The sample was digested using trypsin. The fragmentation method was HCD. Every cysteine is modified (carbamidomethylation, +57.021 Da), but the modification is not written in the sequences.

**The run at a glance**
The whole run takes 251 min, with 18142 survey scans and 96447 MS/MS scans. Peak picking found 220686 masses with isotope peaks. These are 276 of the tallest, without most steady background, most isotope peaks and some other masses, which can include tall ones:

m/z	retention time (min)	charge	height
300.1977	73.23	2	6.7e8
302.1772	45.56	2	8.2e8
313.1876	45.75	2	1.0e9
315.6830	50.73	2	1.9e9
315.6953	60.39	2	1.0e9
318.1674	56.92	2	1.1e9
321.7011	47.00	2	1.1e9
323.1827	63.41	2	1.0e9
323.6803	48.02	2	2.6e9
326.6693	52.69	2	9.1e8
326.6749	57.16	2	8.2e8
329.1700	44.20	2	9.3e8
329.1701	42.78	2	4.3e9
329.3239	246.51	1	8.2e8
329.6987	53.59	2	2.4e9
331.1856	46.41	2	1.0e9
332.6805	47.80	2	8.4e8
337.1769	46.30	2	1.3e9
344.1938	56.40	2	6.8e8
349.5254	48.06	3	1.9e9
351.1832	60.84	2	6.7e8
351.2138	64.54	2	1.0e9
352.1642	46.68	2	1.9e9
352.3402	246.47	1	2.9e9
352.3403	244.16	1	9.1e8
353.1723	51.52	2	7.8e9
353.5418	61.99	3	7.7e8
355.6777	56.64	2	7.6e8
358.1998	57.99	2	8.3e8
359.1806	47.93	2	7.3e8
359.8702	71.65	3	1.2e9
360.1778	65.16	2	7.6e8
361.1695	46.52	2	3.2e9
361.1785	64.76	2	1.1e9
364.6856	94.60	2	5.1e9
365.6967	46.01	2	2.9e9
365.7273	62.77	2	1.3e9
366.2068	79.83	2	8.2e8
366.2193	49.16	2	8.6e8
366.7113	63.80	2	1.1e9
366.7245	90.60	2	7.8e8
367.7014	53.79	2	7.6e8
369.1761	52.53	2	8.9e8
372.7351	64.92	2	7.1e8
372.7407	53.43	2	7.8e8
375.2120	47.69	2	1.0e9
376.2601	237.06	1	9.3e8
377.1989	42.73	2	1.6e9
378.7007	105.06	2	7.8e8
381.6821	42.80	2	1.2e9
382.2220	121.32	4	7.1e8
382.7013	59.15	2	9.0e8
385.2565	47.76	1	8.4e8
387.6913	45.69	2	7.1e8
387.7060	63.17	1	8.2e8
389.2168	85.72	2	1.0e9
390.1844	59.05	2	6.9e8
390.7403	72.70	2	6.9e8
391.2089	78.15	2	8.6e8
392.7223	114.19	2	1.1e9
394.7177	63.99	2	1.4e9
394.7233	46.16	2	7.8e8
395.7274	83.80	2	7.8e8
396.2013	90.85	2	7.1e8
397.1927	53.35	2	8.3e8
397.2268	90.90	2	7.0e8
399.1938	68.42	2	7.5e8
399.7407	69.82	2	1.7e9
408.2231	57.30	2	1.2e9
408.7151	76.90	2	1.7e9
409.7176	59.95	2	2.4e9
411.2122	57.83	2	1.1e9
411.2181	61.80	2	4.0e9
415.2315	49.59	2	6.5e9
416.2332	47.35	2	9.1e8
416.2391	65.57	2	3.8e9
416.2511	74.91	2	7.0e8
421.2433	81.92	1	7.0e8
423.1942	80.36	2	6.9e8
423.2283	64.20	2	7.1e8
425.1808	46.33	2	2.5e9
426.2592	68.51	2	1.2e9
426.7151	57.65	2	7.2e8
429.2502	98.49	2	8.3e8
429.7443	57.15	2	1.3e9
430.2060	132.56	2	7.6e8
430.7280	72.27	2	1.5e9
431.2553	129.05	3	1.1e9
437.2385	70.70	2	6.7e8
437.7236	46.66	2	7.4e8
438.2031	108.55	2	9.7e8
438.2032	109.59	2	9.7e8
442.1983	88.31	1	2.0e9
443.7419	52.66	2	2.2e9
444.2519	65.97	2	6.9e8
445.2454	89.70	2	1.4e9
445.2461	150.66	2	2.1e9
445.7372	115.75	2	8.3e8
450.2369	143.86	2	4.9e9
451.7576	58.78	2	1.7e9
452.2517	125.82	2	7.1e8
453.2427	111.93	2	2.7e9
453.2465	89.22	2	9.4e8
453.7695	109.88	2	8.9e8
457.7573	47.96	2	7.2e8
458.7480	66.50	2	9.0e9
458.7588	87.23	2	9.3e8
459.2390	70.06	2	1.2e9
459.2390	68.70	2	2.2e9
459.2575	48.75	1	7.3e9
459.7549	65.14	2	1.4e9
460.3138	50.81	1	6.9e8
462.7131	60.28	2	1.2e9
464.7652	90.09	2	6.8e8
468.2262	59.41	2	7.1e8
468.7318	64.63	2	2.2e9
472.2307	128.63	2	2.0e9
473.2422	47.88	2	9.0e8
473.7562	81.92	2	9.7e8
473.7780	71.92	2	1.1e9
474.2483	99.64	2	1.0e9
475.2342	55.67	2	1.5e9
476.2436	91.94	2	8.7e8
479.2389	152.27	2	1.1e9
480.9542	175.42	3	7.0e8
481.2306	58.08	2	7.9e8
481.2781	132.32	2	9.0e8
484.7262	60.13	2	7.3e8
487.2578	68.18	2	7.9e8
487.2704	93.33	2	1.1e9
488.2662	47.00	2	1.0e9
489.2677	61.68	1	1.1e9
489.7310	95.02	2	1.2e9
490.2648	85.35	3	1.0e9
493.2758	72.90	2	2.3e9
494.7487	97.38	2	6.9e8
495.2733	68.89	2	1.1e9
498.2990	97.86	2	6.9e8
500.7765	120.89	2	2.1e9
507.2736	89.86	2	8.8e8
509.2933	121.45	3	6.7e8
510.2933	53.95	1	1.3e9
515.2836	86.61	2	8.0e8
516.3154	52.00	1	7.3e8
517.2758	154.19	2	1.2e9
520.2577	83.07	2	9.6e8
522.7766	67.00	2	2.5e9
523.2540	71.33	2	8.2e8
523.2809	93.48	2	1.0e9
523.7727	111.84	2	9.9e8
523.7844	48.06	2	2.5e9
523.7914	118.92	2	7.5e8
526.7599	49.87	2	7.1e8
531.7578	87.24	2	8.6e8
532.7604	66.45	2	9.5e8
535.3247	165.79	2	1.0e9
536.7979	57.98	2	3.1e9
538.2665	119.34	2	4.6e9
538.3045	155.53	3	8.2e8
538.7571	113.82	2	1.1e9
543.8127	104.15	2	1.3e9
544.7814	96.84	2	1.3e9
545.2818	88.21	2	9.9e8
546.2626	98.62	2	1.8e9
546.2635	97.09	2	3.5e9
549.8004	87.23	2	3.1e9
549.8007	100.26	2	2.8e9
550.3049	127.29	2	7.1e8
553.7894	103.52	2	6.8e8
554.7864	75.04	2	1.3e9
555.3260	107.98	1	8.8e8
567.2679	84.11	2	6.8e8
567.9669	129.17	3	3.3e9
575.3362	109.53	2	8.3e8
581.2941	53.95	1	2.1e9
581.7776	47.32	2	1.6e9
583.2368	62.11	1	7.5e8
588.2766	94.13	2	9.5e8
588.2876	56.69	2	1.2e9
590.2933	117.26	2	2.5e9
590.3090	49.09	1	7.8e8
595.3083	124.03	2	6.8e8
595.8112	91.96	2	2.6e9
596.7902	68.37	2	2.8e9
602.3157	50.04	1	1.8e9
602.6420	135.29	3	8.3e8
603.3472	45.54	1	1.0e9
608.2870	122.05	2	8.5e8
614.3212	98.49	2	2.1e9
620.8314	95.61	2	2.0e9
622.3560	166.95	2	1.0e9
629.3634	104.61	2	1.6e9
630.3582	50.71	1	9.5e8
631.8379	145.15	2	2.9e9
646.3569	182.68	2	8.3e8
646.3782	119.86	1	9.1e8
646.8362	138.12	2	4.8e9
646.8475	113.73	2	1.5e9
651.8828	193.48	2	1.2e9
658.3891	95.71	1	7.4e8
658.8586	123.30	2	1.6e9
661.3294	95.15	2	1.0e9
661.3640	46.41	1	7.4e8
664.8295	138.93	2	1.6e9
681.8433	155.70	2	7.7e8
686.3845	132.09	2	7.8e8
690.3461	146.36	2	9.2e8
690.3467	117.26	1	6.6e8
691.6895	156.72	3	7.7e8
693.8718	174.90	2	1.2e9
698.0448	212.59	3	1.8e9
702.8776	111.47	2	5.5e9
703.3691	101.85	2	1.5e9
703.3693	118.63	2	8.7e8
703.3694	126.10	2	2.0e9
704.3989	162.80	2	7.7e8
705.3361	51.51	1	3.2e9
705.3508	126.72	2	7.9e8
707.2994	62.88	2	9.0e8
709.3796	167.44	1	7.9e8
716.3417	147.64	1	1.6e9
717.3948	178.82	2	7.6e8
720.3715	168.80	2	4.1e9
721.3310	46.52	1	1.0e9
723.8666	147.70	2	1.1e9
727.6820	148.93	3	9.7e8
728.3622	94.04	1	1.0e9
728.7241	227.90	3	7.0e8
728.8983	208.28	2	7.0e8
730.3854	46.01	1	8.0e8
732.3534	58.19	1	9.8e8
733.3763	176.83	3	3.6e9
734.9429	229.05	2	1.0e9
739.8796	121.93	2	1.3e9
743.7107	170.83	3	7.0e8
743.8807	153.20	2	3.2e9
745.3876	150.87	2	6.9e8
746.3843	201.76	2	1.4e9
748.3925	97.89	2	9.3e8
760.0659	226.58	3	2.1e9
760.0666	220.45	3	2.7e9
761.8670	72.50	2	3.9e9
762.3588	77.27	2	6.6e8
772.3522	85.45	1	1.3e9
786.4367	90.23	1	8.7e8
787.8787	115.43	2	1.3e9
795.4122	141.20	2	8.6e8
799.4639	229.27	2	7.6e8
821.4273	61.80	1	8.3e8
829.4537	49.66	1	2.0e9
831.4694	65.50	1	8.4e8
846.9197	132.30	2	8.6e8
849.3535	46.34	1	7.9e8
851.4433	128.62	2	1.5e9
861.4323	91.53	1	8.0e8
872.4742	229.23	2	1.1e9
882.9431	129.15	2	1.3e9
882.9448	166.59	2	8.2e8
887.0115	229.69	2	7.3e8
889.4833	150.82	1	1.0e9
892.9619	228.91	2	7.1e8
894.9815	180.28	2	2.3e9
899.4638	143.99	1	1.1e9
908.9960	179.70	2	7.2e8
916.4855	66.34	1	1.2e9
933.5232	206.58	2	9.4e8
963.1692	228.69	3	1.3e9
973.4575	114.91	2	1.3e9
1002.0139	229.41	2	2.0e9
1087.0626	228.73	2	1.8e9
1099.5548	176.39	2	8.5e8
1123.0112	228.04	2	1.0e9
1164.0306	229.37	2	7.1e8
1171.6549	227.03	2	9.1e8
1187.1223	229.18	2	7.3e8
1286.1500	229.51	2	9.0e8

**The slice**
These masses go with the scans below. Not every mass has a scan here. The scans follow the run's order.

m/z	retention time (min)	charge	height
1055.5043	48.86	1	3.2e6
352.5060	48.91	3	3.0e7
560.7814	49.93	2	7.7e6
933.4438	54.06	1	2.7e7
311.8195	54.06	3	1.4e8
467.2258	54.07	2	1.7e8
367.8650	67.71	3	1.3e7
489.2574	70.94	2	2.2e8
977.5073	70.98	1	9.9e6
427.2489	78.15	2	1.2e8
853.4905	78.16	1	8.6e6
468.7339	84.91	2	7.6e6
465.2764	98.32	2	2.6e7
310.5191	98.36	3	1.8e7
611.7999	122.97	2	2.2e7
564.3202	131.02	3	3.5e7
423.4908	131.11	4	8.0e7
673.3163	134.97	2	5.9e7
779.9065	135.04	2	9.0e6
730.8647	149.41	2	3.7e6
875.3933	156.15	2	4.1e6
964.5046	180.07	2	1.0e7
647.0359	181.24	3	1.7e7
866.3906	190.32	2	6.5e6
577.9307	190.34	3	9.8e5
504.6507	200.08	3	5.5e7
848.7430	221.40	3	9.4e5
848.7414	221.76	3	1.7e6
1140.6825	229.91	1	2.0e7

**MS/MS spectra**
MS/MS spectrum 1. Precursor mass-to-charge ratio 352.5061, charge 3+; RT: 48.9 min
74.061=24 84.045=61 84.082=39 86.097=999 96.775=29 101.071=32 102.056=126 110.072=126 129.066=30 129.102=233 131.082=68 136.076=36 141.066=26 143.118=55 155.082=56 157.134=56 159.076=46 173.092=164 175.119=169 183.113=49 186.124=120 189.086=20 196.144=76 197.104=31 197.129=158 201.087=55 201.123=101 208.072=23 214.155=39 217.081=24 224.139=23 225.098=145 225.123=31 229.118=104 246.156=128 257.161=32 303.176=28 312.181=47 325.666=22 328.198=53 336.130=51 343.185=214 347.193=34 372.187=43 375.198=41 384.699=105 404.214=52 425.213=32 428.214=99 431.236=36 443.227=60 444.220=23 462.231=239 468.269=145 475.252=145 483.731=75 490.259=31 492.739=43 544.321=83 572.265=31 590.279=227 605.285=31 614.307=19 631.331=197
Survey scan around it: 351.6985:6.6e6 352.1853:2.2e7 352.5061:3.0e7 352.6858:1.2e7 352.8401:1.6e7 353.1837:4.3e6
Best match: AESHYGVHR
Match probability: 0.99
Identified fragments: 175.119: y1 +R, 312.181: y2 +H, 468.269: y4 +GV, 631.331: y5 +Y, 384.699: y6^2 +H, 428.214: y7^2 +S, 492.739: y8^2 +E, 201.087: b2 +AE, 614.307: y5-NH3, 483.731: y8-H2O^2, 173.092: a2, 84.045: imm. E-H2O, 102.056: imm. E, 110.072: imm. H, 136.076: imm. Y

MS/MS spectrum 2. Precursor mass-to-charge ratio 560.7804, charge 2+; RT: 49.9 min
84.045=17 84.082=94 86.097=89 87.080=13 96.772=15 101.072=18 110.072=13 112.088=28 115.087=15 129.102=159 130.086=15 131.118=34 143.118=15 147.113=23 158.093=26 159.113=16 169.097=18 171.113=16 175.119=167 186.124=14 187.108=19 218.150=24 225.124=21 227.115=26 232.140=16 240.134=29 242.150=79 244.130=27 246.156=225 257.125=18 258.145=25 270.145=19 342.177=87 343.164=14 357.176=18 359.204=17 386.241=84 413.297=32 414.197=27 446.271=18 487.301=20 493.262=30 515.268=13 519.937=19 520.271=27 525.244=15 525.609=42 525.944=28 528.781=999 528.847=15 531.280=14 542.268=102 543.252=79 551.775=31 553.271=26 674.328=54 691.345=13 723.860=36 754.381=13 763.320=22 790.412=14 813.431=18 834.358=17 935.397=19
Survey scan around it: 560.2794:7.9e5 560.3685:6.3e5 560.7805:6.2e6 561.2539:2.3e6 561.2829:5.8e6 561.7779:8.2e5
Best match: SRM[Oxidation]NEALQR
Match probability: 0.25
Not ruled out: none of these (confidence 0.75)
Identified fragments: 175.119: y1 +R, 487.301: y4 +ALQ, 158.093: y1-NH3, 357.176: y6-NH3^2, 227.115: b2-NH3, 754.381: b7-CH4SO, 528.781: precursor-CH4SO^2, 551.775: precursor-H2O^2, 84.045: imm. E-H2O, 86.097: imm. L/I, 101.072: imm. Q, 112.088: imm. R-NH3

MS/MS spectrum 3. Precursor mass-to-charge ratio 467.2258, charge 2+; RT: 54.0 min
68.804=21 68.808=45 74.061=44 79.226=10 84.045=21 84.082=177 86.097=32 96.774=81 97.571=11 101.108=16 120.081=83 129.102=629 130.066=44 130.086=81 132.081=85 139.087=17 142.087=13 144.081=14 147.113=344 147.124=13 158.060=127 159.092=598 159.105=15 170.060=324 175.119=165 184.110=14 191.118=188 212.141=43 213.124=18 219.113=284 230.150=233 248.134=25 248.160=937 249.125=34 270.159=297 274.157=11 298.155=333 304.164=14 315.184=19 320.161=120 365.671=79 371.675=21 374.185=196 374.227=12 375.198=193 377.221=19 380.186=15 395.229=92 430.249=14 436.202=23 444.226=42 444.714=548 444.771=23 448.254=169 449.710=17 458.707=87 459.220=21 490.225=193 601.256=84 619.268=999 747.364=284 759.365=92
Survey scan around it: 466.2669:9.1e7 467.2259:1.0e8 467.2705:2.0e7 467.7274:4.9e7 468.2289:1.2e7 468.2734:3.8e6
Best match: WKEDAER
Match probability: 0.99
Identified fragments: 175.119: y1 +R, 304.164: y2 +E, 375.198: y3 +A, 490.225: y4 +D, 619.268: y5 +E, 747.364: y6 +K, 374.185: y6^2, 315.184: b2 +WK, 444.226: b3 +E, 601.256: y5-H2O, 365.671: y6-NH3^2, 298.155: b2-NH3, 458.707: precursor-NH3^2, 84.045: imm. E-H2O, 84.082: imm. K-NH3, 101.108: imm. K, 159.092: imm. W

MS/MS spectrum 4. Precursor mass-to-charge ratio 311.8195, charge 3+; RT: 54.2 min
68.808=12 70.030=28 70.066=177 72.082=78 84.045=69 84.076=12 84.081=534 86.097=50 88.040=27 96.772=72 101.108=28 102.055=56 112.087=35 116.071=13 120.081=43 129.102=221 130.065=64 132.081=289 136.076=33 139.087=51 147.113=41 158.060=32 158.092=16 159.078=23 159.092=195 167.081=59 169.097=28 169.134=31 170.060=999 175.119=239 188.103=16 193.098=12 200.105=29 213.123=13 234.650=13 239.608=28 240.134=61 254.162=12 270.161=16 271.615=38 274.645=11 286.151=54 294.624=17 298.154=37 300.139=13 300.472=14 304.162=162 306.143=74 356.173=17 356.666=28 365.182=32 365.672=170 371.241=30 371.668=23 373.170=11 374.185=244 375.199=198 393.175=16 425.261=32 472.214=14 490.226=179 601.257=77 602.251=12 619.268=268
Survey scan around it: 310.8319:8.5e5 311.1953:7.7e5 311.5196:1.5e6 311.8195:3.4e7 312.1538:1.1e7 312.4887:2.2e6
The same neutral mass as scan 3, at another charge and at about the same time. Recurring here: scan 3's y1, y2, y3, y4, y5 and y6^2.
Best match: WKEDAER
Match probability: 0.99
Identified fragments: 175.119: y1 +R, 304.162: y2 +E, 375.199: y3 +A, 188.103: y3^2, 490.226: y4 +D, 619.268: y5 +E, 374.185: y6^2 +K, 158.092: b2^2 +WK, 286.151: y2-H2O, 472.214: y4-H2O, 601.257: y5-H2O, 365.182: y6-H2O^2, 365.672: y6-NH3^2, 298.154: b2-NH3, 271.615: b4-NH3^2, 306.143: precursor-NH3^3, 373.170: internal-KED, 84.045: imm. E-H2O, 84.081: imm. K-NH3, 88.040: imm. D, 101.108: imm. K, 102.055: imm. E, 112.087: imm. R-NH3, 159.092: imm. W

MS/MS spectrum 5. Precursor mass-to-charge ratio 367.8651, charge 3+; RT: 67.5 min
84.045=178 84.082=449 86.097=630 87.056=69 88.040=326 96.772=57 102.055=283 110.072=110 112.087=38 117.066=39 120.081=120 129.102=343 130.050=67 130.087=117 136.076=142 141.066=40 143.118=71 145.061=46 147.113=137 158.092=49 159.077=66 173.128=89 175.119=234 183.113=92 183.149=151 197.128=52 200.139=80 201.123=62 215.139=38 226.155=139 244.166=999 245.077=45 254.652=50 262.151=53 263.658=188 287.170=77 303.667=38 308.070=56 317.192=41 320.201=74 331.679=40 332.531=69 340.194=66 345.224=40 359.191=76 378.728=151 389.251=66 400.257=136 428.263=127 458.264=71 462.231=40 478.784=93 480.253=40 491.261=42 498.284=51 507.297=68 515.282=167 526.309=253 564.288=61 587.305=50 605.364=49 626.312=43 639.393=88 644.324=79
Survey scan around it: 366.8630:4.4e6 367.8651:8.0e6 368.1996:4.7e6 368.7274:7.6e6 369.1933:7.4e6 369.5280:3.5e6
Best match: KASLDEVDPK
Match probability: 0.99
Identified fragments: 147.113: y1 +K, 244.166: y2 +P, 359.191: y3 +D, 458.264: y4 +V, 587.305: y5 +E, 200.139: b2 +KA, 287.170: b3 +S, 400.257: b4 +L, 515.282: b5 +D, 644.324: b6 +E, 129.102: y1-H2O, 130.087: y1-NH3, 226.155: y2-H2O, 183.113: b2-NH3, 626.312: b6-H2O, 84.045: imm. E-H2O, 84.082: imm. K-NH3, 86.097: imm. L/I, 88.040: imm. D, 102.055: imm. E

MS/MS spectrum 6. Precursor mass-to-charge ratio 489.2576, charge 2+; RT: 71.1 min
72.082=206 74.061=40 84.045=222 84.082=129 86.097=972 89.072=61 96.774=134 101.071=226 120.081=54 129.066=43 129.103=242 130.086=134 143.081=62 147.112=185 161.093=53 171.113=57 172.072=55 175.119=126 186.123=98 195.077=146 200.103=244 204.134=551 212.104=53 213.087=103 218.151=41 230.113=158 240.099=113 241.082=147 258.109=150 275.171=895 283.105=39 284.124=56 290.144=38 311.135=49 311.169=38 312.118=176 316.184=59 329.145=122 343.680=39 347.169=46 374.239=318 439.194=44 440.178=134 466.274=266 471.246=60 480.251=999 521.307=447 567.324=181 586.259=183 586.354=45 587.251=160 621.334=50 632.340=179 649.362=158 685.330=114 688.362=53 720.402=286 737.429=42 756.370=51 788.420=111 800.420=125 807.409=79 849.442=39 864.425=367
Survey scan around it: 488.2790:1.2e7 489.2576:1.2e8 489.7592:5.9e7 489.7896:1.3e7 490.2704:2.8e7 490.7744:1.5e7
Best match: QEAQFVAGK
Match probability: 0.99
Identified fragments: 147.112: y1 +K, 204.134: y2 +G, 275.171: y3 +A, 374.239: y4 +V, 521.307: y5 +F, 649.362: y6 +Q, 720.402: y7 +A, 849.442: y8 +E, 258.109: b2 +QE, 329.145: b3 +A, 129.103: y1-H2O, 130.086: y1-NH3, 186.123: y2-H2O, 632.340: y6-NH3, 240.099: b2-H2O, 241.082: b2-NH3, 311.135: b3-H2O, 312.118: b3-NH3, 439.194: b4-H2O, 440.178: b4-NH3, 586.259: b5-H2O, 587.251: b5-NH3, 685.330: b6-H2O, 756.370: b7-H2O, 101.071: a1, 230.113: a2, 480.251: precursor-H2O^2, 129.066: internal-AG, 171.113: internal-VA, 200.103: internal-AQ, 347.169: internal-AQF, 72.082: imm. V, 84.045: imm. E-H2O, 84.082: imm. K-NH3, 120.081: imm. F

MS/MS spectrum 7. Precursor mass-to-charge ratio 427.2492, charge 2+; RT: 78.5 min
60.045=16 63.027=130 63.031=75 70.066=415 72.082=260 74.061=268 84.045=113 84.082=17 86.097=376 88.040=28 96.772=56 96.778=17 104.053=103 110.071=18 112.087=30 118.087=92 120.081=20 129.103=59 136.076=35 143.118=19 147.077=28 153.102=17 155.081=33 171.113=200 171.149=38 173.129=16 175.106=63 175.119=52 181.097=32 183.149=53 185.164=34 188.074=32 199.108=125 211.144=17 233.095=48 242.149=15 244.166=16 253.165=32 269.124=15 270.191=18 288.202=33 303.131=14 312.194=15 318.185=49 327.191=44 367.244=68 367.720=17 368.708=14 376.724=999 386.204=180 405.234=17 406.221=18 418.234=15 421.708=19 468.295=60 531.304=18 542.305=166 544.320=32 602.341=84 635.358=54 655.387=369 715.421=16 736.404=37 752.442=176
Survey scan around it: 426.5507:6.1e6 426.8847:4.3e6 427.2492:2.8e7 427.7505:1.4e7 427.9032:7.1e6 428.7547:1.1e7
Best match: TPLRPGGGV
Match probability: 0.98
Identified fragments: 118.087: y1 +V, 175.106: y2 +G, 386.204: y5 +PGG, 542.305: y6 +R, 655.387: y7 +L, 752.442: y8 +P, 376.724: y8^2, 199.108: b2 +TP, 312.194: b3 +L, 468.295: b4 +R, 736.404: b8, 368.708: b8^2, 181.097: b2-H2O, 74.061: a1, 171.113: a2, 155.081: internal-PG, 183.149: internal-PL-CO, 211.144: internal-PL, 269.124: internal-PGGG, 270.191: internal-LR, 367.244: internal-PLR, 70.066: imm. P, 72.082: imm. V, 86.097: imm. L/I, 112.087: imm. R-NH3

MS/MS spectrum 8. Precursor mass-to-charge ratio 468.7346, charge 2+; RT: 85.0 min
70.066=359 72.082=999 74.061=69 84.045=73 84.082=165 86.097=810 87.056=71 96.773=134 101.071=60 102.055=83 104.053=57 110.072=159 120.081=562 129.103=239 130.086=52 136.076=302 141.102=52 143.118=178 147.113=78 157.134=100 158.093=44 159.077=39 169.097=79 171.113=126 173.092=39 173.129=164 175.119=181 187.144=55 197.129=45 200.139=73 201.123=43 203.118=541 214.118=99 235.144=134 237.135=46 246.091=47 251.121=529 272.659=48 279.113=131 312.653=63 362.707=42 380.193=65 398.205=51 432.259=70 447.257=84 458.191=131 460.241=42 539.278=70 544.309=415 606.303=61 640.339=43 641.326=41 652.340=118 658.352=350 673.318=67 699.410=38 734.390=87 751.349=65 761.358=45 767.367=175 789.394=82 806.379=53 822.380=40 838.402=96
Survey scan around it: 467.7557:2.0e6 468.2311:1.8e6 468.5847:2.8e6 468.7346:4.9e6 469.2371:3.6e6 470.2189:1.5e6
Best match: FMNPGGSVK
Match probability: 0.99
Identified fragments: 147.113: y1 +K, 447.257: y5, 544.309: y6 +P, 272.659: y6^2, 658.352: y7 +N, 789.394: y8 +M, 279.113: b2 +FM, 129.103: y1-H2O, 130.086: y1-NH3, 640.339: y7-H2O, 641.326: y7-NH3, 251.121: a2, 246.091: internal-MN, 398.205: internal-PGGSV, 70.066: imm. P, 72.082: imm. V, 84.082: imm. K-NH3, 87.056: imm. N, 104.053: imm. M, 120.081: imm. F

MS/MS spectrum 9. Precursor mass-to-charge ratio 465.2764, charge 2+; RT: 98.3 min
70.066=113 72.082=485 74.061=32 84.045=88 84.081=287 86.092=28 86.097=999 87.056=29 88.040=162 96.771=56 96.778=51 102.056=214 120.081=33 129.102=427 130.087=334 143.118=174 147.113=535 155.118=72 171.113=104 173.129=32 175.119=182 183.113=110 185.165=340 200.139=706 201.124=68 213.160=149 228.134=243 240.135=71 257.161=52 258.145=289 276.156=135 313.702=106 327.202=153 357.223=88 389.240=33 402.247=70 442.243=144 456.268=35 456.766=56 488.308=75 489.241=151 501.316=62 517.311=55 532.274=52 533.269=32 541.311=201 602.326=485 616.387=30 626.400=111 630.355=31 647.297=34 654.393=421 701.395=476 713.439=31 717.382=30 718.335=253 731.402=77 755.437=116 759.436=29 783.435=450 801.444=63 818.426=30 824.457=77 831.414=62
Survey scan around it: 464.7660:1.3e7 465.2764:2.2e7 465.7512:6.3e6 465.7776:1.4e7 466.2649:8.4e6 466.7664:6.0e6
Best match: GLRDVLEK
Match probability: 0.95
Identified fragments: 147.113: y1 +K, 276.156: y2 +E, 389.240: y3 +L, 488.308: y4 +V, 759.436: y6 +RD, 171.113: b2 +GL, 442.243: b4 +RD, 541.311: b5 +V, 654.393: b6 +L, 783.435: b7 +E, 129.102: y1-H2O, 130.087: y1-NH3, 258.145: y2-H2O, 143.118: a2, 626.400: a6, 755.437: a7, 456.268: precursor-H2O^2, 456.766: precursor-NH3^2, 185.165: internal-VL-CO, 213.160: internal-VL, 72.082: imm. V, 84.045: imm. E-H2O, 84.081: imm. K-NH3, 86.097: imm. L/I, 88.040: imm. D, 102.056: imm. E

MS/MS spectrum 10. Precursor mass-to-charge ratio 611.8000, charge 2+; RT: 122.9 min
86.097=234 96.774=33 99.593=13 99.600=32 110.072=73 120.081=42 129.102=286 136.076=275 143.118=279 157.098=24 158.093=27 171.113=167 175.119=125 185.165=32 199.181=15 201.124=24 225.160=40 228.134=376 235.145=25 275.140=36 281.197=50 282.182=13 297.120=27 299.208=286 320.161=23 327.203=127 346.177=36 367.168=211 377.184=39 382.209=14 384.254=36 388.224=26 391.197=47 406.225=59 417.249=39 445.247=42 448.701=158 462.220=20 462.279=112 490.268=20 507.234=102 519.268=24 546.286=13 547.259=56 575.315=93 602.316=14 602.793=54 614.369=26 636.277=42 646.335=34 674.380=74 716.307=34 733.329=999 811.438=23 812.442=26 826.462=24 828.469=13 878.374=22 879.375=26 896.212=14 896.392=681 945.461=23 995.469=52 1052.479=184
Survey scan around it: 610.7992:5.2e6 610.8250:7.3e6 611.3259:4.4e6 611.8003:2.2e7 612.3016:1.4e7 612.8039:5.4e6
Best match: GLGVYPENM[Oxidation]AR
Match probability: 0.99
Identified fragments: 175.119: y1 +R, 507.234: y4 +NM[Oxidation]A, 636.277: y5 +E, 733.329: y6 +P, 367.168: y6^2, 896.392: y7 +Y, 448.701: y7^2, 995.469: y8 +V, 1052.479: y9 +G, 171.113: b2 +GL, 228.134: b3 +G, 327.203: b4 +V, 490.268: b5 +Y, 158.093: y1-NH3, 716.307: y6-NH3, 143.118: a2, 299.208: a4, 602.793: precursor-H2O^2, 129.102: internal-GV-CO, 157.098: internal-GV, 320.161: internal-GVY, 86.097: imm. L/I, 136.076: imm. Y

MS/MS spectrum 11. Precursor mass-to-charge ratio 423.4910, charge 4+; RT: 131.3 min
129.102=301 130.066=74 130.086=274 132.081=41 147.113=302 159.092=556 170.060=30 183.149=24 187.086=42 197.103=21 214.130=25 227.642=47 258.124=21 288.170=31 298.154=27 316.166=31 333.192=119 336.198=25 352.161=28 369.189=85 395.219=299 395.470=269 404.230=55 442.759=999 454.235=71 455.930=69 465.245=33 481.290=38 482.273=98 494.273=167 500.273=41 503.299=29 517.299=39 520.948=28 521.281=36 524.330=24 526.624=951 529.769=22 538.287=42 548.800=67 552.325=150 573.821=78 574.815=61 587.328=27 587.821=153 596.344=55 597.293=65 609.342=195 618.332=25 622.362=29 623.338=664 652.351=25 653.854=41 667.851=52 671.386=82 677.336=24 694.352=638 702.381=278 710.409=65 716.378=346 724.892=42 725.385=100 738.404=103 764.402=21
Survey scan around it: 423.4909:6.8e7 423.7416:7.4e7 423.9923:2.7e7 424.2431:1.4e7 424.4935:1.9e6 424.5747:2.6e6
Best match: IPDRLPDGRPAVAWK
Match probability: 0.99
Identified fragments: 147.113: y1 +K, 333.192: y2 +W, 404.230: y3 +A, 503.299: y4 +V, 671.386: y6 +PA, 336.198: y6^2, 442.759: y8^2 +GR, 500.273: y9^2 +D, 548.800: y10^2 +P, 455.930: y12^3 +RL, 494.273: y13^3 +D, 526.624: y14^3 +P, 482.273: b4, 129.102: y1-H2O, 130.086: y1-NH3, 316.166: y2-NH3, 465.245: b4-NH3, 395.219: b7-H2O^2, 764.402: b14-NH3^2, 183.149: a2, 214.130: internal-GR, 258.124: internal-AW, 369.189: internal-PDR, 694.352: internal-PDRLPD, 159.092: imm. W

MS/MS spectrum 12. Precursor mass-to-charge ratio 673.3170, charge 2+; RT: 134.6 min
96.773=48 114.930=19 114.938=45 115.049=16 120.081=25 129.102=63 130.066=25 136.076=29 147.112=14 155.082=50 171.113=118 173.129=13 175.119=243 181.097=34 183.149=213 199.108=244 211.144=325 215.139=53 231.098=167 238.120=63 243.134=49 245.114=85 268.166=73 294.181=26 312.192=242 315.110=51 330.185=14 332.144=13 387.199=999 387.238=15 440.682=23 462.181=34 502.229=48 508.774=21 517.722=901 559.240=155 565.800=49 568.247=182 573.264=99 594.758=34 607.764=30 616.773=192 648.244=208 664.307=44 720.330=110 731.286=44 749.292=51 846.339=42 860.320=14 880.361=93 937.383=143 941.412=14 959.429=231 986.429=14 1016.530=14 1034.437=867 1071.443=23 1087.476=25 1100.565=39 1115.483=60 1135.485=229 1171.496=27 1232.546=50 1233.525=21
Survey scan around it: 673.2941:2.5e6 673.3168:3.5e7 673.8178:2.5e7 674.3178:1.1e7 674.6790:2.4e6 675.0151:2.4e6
Best match: LPTPGCFADPDR
Match probability: 0.99
Identified fragments: 175.119: y1 +R, 387.199: y3 +PD, 502.229: y4 +D, 573.264: y5 +A, 720.330: y6 +F, 880.361: y7 +C, 440.682: y7^2, 937.383: y8 +G, 1034.437: y9 +P, 517.722: y9^2, 1135.485: y10 +T, 568.247: y10^2, 1232.546: y11 +P, 616.773: y11^2, 211.144: b2 +LP, 312.192: b3 +T, 959.429: b9, 559.240: y10-H2O^2, 607.764: y11-H2O^2, 294.181: b3-H2O, 941.412: b9-H2O, 183.149: a2, 664.307: precursor-H2O^2, 155.082: internal-PG, 171.113: internal-PT-CO, 181.097: internal-PT-H2O, 199.108: internal-PT, 315.110: internal-PGC, 462.181: internal-PGCF, 648.244: internal-PGCFAD, 120.081: imm. F

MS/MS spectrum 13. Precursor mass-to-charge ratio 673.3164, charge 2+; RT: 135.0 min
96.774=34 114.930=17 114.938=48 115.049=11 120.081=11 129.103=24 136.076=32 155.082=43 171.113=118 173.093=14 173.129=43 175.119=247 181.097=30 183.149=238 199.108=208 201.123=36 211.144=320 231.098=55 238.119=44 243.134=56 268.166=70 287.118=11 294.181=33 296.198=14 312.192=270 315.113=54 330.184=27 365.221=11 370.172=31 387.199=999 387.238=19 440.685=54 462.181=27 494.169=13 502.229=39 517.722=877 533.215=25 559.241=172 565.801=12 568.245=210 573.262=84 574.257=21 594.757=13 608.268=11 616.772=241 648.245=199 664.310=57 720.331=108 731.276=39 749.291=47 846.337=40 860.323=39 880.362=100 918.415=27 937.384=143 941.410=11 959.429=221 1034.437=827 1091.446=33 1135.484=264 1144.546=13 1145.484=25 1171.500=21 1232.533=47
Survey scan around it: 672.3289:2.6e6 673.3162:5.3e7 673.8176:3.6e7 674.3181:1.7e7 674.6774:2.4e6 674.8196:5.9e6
The same precursor as scan 12 and at about the same time. Shared peaks include that scan's y7^2, y8, y9, y9^2, y10, y10^2, y11 and y11^2.
Best match: LPTPGCFADPDR
Match probability: 0.99
Identified fragments: 175.119: y1 +R, 387.199: y3 +PD, 502.229: y4 +D, 573.262: y5 +A, 720.331: y6 +F, 880.362: y7 +C, 440.685: y7^2, 937.384: y8 +G, 1034.437: y9 +P, 517.722: y9^2, 1135.484: y10 +T, 568.245: y10^2, 1232.533: y11 +P, 616.772: y11^2, 211.144: b2 +LP, 312.192: b3 +T, 959.429: b9, 1171.500: b11 +PD, 370.172: y3-NH3, 559.241: y10-H2O^2, 294.181: b3-H2O, 941.410: b9-H2O, 183.149: a2, 664.310: precursor-H2O^2, 155.082: internal-PG, 171.113: internal-PT-CO, 181.097: internal-PT-H2O, 199.108: internal-PT, 315.113: internal-PGC, 462.181: internal-PGCF, 494.169: internal-CFAD, 533.215: internal-PGCFA, 648.245: internal-PGCFAD, 120.081: imm. F

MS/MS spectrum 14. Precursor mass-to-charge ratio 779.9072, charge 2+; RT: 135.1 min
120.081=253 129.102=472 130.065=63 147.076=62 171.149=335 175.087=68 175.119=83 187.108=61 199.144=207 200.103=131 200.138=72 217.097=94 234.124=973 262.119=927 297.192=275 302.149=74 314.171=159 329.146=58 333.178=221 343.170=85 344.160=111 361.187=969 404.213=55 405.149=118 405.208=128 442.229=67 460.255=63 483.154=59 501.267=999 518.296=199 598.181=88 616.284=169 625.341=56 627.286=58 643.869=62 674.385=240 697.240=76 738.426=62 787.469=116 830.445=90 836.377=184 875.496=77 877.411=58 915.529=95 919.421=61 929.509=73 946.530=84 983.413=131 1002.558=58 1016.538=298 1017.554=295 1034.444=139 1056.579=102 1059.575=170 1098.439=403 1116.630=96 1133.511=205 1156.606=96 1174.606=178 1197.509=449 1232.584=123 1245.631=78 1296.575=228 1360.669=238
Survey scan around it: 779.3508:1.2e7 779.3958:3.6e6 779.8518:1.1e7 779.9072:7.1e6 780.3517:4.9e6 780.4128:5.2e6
Best match: VVDADGSQLGVITRE
Match probability: 0.99
Identified fragments: 405.208: y3 +TRE, 518.296: y4 +I, 674.385: y6 +GV, 787.469: y7 +L, 915.529: y8 +Q, 1002.558: y9 +S, 1059.575: y10 +G, 1174.606: y11 +D, 1245.631: y12 +A, 1360.669: y13 +D, 199.144: b2 +VV, 314.171: b3 +D, 501.267: y4-NH3, 1156.606: y11-H2O, 171.149: a2

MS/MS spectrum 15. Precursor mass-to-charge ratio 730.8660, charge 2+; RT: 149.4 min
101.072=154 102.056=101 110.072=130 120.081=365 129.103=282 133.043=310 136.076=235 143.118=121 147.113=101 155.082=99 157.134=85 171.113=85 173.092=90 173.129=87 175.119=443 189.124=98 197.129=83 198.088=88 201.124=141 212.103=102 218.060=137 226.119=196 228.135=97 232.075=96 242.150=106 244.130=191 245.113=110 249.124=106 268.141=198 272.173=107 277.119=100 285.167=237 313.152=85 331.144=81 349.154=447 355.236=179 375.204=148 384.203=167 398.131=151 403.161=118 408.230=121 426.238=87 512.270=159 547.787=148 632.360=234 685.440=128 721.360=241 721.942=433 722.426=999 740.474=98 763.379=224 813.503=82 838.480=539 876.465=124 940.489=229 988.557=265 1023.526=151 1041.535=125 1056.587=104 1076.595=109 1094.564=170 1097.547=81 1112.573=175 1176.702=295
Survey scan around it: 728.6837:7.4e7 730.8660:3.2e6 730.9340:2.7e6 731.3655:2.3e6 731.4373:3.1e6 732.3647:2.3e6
Best match: VFHPTSSLATACGL
Match probability: 0.90
Identified fragments: 189.124: y2 +GL, 349.154: y3 +C, 384.203: b3 +VFH, 940.489: b9, 1041.535: b10 +T, 1112.573: b11 +A, 171.113: y2-H2O, 331.144: y3-H2O, 1023.526: b10-H2O, 512.270: b10-H2O^2, 1094.564: b11-H2O, 547.787: b11-H2O^2, 226.119: internal-ATA-H2O, 244.130: internal-ATA, 110.072: imm. H, 120.081: imm. F, 133.043: imm. C(cam)

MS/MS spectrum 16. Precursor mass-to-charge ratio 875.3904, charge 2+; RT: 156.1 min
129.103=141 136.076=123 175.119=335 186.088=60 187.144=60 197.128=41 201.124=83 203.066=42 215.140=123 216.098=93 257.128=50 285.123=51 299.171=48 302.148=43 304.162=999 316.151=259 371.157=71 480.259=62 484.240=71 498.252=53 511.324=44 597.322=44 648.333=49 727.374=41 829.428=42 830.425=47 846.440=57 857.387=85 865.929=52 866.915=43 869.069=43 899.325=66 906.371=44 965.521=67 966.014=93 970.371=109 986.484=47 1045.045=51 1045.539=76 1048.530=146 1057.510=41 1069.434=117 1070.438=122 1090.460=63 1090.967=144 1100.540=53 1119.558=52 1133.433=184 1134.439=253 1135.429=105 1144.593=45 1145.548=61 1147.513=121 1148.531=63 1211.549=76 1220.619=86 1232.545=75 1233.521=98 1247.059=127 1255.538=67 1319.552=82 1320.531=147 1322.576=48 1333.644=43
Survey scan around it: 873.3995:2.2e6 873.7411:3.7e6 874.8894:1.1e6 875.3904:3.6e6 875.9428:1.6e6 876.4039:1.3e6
Best match: SDLLSVYADM[Oxidation]SNTCR isolated at M+2
Match probability: 0.99
Identified fragments: 175.119: y1 +R, 899.325: y7, 970.371: y8 +A, 1133.433: y9 +Y, 1319.552: y11 +SV, 203.066: b2 +SD, 316.151: b3 +L, 906.371: y8-CH4SO, 1069.434: y9-CH4SO, 1255.538: y11-CH4SO, 498.252: b5-H2O, 597.322: b6-H2O, 136.076: imm. Y, 1070.438: y9-CH4SO 13C, 1134.439: y9 13C

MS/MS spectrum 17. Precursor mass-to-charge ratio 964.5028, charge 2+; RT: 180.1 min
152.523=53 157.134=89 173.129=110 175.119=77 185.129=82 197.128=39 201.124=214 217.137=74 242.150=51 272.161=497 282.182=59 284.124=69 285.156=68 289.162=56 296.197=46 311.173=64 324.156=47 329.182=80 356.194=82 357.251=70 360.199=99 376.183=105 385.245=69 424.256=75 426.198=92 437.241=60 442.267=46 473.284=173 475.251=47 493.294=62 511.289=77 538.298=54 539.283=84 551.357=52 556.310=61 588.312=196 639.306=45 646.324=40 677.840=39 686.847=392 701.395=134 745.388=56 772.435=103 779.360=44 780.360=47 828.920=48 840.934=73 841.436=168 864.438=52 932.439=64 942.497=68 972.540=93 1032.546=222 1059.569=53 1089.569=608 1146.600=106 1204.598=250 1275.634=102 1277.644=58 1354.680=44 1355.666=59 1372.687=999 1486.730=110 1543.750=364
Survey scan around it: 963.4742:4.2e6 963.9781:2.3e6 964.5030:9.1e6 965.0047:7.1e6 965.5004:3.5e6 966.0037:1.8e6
Best match: SIAIGNPADGPYAIDIANR
Match probability: 0.99
Identified fragments: 175.119: y1 +R, 289.162: y2 +N, 360.199: y3 +A, 473.284: y4 +I, 588.312: y5 +D, 701.395: y6 +I, 772.435: y7 +A, 1032.546: y9 +PY, 1089.569: y10 +G, 1204.598: y11 +D, 1275.634: y12 +A, 1372.687: y13 +P, 686.847: y13^2, 1486.730: y14 +N, 1543.750: y15 +G, 828.920: y16^2 +I, 864.438: y17^2 +A, 201.124: b2 +SI, 272.161: b3 +A, 385.245: b4 +I, 442.267: b5 +G, 556.310: b6 +N, 1354.680: y13-H2O, 1355.666: y13-NH3, 677.840: y13-H2O^2, 424.256: b5-H2O, 538.298: b6-H2O, 539.283: b6-NH3, 173.129: a2, 357.251: a4, 157.134: internal-IA-CO, 185.129: internal-IA, 242.150: internal-AIG, 284.124: internal-PAD, 285.156: internal-IGN, 356.194: internal-AIGN

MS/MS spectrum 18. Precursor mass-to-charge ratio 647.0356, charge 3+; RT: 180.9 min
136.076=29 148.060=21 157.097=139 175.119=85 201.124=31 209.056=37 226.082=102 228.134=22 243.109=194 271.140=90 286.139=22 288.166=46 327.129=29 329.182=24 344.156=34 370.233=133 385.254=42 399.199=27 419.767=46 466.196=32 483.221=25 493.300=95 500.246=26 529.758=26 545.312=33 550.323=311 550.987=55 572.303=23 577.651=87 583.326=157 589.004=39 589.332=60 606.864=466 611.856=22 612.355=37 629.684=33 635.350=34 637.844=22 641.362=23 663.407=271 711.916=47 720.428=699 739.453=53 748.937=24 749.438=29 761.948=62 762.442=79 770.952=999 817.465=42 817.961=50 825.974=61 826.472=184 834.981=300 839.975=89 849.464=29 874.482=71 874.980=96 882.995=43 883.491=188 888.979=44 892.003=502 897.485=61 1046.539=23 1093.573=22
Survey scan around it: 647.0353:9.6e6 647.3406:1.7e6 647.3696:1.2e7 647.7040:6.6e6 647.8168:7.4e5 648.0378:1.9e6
Best match: GVNQTNLLNFVPTRPIR
Match probability: 0.99
Identified fragments: 175.119: y1 +R, 385.254: y3 +PI, 739.453: y6 +PTR, 370.233: y6^2, 419.767: y7^2 +V, 493.300: y8^2 +F, 550.323: y9^2 +N, 606.864: y10^2 +L, 663.407: y11^2 +L, 720.428: y12^2 +N, 770.952: y13^2 +T, 834.981: y14^2 +Q, 892.003: y15^2 +N, 157.097: b2 +GV, 271.140: b3 +N, 399.199: b4 +Q, 500.246: b5 +T, 882.995: b16^2, 711.916: y12-NH3^2, 761.948: y13-H2O^2, 762.442: y13-NH3^2, 825.974: y14-H2O^2, 826.472: y14-NH3^2, 883.491: y15-NH3^2, 483.221: b5-NH3, 874.482: b16-NH3^2, 641.362: precursor-NH3^3, 228.134: internal-NL, 243.109: internal-NQ, 329.182: internal-TNL, 344.156: internal-NQT, 874.980: b16-NH3^2 13C

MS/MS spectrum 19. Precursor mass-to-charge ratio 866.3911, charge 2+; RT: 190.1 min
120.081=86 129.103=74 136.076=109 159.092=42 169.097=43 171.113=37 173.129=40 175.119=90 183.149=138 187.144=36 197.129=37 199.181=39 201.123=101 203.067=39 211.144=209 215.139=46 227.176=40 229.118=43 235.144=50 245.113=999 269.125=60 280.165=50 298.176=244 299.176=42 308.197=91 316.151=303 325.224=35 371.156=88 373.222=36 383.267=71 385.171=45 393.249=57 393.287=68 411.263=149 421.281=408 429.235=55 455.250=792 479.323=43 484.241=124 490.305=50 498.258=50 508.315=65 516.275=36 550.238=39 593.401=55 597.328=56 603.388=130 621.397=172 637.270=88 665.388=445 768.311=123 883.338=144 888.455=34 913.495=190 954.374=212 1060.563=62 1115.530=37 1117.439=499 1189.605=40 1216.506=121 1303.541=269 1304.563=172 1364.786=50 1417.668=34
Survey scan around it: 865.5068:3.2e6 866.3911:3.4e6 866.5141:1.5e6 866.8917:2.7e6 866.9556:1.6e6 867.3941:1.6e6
Best match: SDLLSVYADMSNTCR
Match probability: 0.99
Identified fragments: 175.119: y1 +R, 550.238: y4 +NTC, 637.270: y5 +S, 768.311: y6 +M, 883.338: y7 +D, 954.374: y8 +A, 1117.439: y9 +Y, 1216.506: y10 +V, 1303.541: y11 +S, 203.067: b2 +SD, 316.151: b3 +L, 429.235: b4 +L, 498.258: b5-H2O, 597.328: b6-H2O, 136.076: imm. Y

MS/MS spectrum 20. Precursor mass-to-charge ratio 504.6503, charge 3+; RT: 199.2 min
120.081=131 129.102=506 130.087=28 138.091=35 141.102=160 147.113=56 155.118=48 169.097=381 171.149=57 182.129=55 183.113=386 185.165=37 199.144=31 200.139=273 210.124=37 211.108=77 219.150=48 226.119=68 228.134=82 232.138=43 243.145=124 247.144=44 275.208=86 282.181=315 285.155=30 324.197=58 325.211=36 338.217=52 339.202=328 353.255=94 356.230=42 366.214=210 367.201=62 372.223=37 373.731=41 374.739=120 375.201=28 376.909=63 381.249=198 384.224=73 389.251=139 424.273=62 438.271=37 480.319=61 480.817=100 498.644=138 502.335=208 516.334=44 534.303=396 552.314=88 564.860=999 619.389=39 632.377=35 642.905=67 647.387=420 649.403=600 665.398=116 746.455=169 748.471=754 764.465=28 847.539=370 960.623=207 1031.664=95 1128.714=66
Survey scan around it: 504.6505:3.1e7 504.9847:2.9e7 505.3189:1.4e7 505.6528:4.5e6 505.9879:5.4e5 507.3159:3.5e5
Best match: QVGVPALVVFLNKK
Match probability: 0.99
Identified fragments: 147.113: y1 +K, 275.208: y2 +K, 389.251: y3 +N, 502.335: y4 +L, 649.403: y5 +F, 748.471: y6 +V, 374.739: y6^2, 847.539: y7 +V, 424.273: y7^2, 960.623: y8 +L, 480.817: y8^2, 1031.664: y9 +A, 516.334: y9^2, 1128.714: y10 +P, 564.860: y10^2, 642.905: y12^2 +GV, 228.134: b2 +QV, 285.155: b3 +G, 384.224: b4 +V, 552.314: b6 +PA, 665.398: b7 +L, 764.465: b8 +V, 129.102: y1-H2O, 130.087: y1-NH3, 372.223: y3-NH3, 632.377: y5-NH3, 210.124: b2-H2O, 211.108: b2-NH3, 366.214: b4-H2O, 367.201: b4-NH3, 534.303: b6-H2O, 647.387: b7-H2O, 746.455: b8-H2O, 200.139: a2, 356.230: a4, 498.644: precursor-H2O^3, 141.102: internal-PA-CO, 169.097: internal-PA, 171.149: internal-VV-CO, 199.144: internal-VV, 219.150: internal-VF-CO, 243.145: internal-NK, 247.144: internal-VF, 282.181: internal-PAL, 375.201: internal-FLN, 381.249: internal-VPAL, 480.319: internal-PALVV, 120.081: imm. F

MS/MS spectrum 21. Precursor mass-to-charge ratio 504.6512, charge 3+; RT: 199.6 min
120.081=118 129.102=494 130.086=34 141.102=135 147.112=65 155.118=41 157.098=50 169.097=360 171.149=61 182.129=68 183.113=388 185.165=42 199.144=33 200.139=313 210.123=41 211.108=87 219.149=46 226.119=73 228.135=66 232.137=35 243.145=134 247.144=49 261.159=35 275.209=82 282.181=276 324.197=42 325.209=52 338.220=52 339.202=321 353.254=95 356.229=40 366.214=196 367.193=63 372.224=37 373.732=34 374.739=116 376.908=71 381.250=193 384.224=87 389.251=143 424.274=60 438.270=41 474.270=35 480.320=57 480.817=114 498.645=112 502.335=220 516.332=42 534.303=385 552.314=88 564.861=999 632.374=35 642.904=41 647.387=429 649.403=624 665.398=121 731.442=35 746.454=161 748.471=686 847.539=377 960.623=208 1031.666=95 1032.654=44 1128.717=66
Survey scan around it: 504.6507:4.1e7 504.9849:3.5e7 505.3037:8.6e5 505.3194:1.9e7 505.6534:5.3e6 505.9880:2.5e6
Same precursor as scan 20 and at about the same time. The peaks in common include scan 20's y7^2, y8, y8^2, y9, y9^2, y10, y10^2 and y12^2.
Best match: QVGVPALVVFLNKK
Match probability: 0.99
Identified fragments: 147.112: y1 +K, 275.209: y2 +K, 389.251: y3 +N, 502.335: y4 +L, 649.403: y5 +F, 325.209: y5^2, 748.471: y6 +V, 374.739: y6^2, 847.539: y7 +V, 424.274: y7^2, 960.623: y8 +L, 480.817: y8^2, 1031.666: y9 +A, 516.332: y9^2, 1128.717: y10 +P, 564.861: y10^2, 642.904: y12^2 +GV, 228.135: b2 +QV, 384.224: b4 +GV, 552.314: b6 +PA, 665.398: b7 +L, 129.102: y1-H2O, 130.086: y1-NH3, 372.224: y3-NH3, 632.374: y5-NH3, 731.442: y6-NH3, 210.123: b2-H2O, 211.108: b2-NH3, 366.214: b4-H2O, 534.303: b6-H2O, 647.387: b7-H2O, 746.454: b8-H2O, 200.139: a2, 356.229: a4, 498.645: precursor-H2O^3, 141.102: internal-PA-CO, 157.098: internal-VG, 169.097: internal-PA, 171.149: internal-VV-CO, 199.144: internal-VV, 219.149: internal-VF-CO, 243.145: internal-NK, 247.144: internal-VF, 261.159: internal-FL, 282.181: internal-PAL, 381.250: internal-VPAL, 474.270: internal-VFLN, 480.320: internal-PALVV, 120.081: imm. F

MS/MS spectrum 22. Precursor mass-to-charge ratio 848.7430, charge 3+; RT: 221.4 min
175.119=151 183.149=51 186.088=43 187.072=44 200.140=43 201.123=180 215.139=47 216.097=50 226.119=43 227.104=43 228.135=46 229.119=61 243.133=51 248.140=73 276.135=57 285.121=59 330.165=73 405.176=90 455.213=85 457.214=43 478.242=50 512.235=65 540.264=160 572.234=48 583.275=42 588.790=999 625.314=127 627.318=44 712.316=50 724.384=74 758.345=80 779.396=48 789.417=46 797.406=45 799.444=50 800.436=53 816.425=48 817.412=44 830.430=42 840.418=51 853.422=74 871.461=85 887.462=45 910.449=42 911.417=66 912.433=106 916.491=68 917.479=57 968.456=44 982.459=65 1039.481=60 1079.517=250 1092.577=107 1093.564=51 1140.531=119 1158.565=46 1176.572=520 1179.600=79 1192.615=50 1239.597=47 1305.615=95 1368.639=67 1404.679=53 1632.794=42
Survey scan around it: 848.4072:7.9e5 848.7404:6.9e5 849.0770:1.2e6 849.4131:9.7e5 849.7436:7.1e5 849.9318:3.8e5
Best match: SIEAGPLEDPMVEPPEEVFAMTR
Match probability: 0.99
Identified fragments: 175.119: y1 +R, 478.242: y4 +AMT, 625.314: y5 +F, 724.384: y6 +V, 853.422: y7 +E, 982.459: y8 +E, 1079.517: y9 +P, 540.264: y9^2, 1176.572: y10 +P, 588.790: y10^2, 1305.615: y11 +E, 1404.679: y12 +V, 1632.794: y14 +PM, 201.123: b2 +SI, 330.165: b3 +E, 797.406: b8, 912.433: b9 +D, 1140.531: b11 +PM, 1239.597: b12 +V, 1368.639: b13 +E, 1158.565: y10-H2O, 779.396: b8-H2O, 215.139: internal-IE-CO, 226.119: internal-AGP, 227.104: internal-EP, 229.119: internal-VE, 243.133: internal-IE, 455.213: internal-PLED, 457.214: internal-PMVE

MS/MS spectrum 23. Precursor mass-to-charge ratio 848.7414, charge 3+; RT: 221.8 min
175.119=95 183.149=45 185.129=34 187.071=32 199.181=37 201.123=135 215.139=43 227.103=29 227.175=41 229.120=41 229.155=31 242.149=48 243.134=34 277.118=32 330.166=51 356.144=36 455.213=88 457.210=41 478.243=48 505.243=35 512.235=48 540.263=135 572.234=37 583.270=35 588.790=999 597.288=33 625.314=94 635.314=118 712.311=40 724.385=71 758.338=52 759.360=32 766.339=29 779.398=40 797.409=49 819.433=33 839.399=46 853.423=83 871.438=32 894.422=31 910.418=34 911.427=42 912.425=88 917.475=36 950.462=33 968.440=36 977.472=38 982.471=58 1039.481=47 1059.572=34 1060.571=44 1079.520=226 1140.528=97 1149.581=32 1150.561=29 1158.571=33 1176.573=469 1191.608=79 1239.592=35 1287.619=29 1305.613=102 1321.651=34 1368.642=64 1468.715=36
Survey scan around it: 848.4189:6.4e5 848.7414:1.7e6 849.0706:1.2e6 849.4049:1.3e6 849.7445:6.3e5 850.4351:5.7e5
Same precursor as scan 22 and at about the same time. The peaks in common include that scan's y6, y7, y8, y9, y9^2, y10, y10^2 and y11.
Best match: SIEAGPLEDPMVEPPEEVFAMTR
Match probability: 0.99
Identified fragments: 175.119: y1 +R, 478.243: y4 +AMT, 625.314: y5 +F, 724.385: y6 +V, 853.423: y7 +E, 982.471: y8 +E, 1079.520: y9 +P, 540.263: y9^2, 1176.573: y10 +P, 588.790: y10^2, 1305.613: y11 +E, 201.123: b2 +SI, 330.166: b3 +E, 797.409: b8, 912.425: b9 +D, 1140.528: b11 +PM, 1239.592: b12 +V, 1368.642: b13 +E, 1158.571: y10-H2O, 759.360: y13-H2O^2, 779.398: b8-H2O, 894.422: b9-H2O, 215.139: internal-IE-CO, 227.103: internal-EP, 229.120: internal-VE, 243.134: internal-IE, 356.144: internal-PEE, 455.213: internal-PLED, 457.210: internal-PMVE

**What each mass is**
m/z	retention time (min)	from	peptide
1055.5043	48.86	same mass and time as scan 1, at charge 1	AESHYGVHR
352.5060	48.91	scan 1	AESHYGVHR
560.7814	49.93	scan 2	SRM[Oxidation]NEALQR (only a guess)
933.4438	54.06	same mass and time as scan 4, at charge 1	WKEDAER
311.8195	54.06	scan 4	WKEDAER
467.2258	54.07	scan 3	WKEDAER
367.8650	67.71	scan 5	KASLDEVDPK
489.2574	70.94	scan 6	QEAQFVAGK
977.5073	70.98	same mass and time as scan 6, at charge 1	QEAQFVAGK
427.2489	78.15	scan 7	TPLRPGGGV
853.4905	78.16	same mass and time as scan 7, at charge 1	TPLRPGGGV
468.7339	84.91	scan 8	FMNPGGSVK
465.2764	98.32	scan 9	GLRDVLEK
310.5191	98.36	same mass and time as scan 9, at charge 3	GLRDVLEK
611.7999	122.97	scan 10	GLGVYPENM[Oxidation]AR
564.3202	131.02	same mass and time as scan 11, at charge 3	IPDRLPDGRPAVAWK
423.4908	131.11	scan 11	IPDRLPDGRPAVAWK
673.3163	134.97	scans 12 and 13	LPTPGCFADPDR
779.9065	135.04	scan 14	VVDADGSQLGVITRE
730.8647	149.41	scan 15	VFHPTSSLATACGL
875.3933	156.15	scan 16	SDLLSVYADM[Oxidation]SNTCR isolated at M+2
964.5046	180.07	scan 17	SIAIGNPADGPYAIDIANR
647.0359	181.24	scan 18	GVNQTNLLNFVPTRPIR
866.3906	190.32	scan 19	SDLLSVYADMSNTCR
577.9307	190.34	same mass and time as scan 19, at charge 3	SDLLSVYADMSNTCR
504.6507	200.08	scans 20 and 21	QVGVPALVVFLNKK
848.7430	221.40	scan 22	SIEAGPLEDPMVEPPEEVFAMTR
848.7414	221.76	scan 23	SIEAGPLEDPMVEPPEEVFAMTR
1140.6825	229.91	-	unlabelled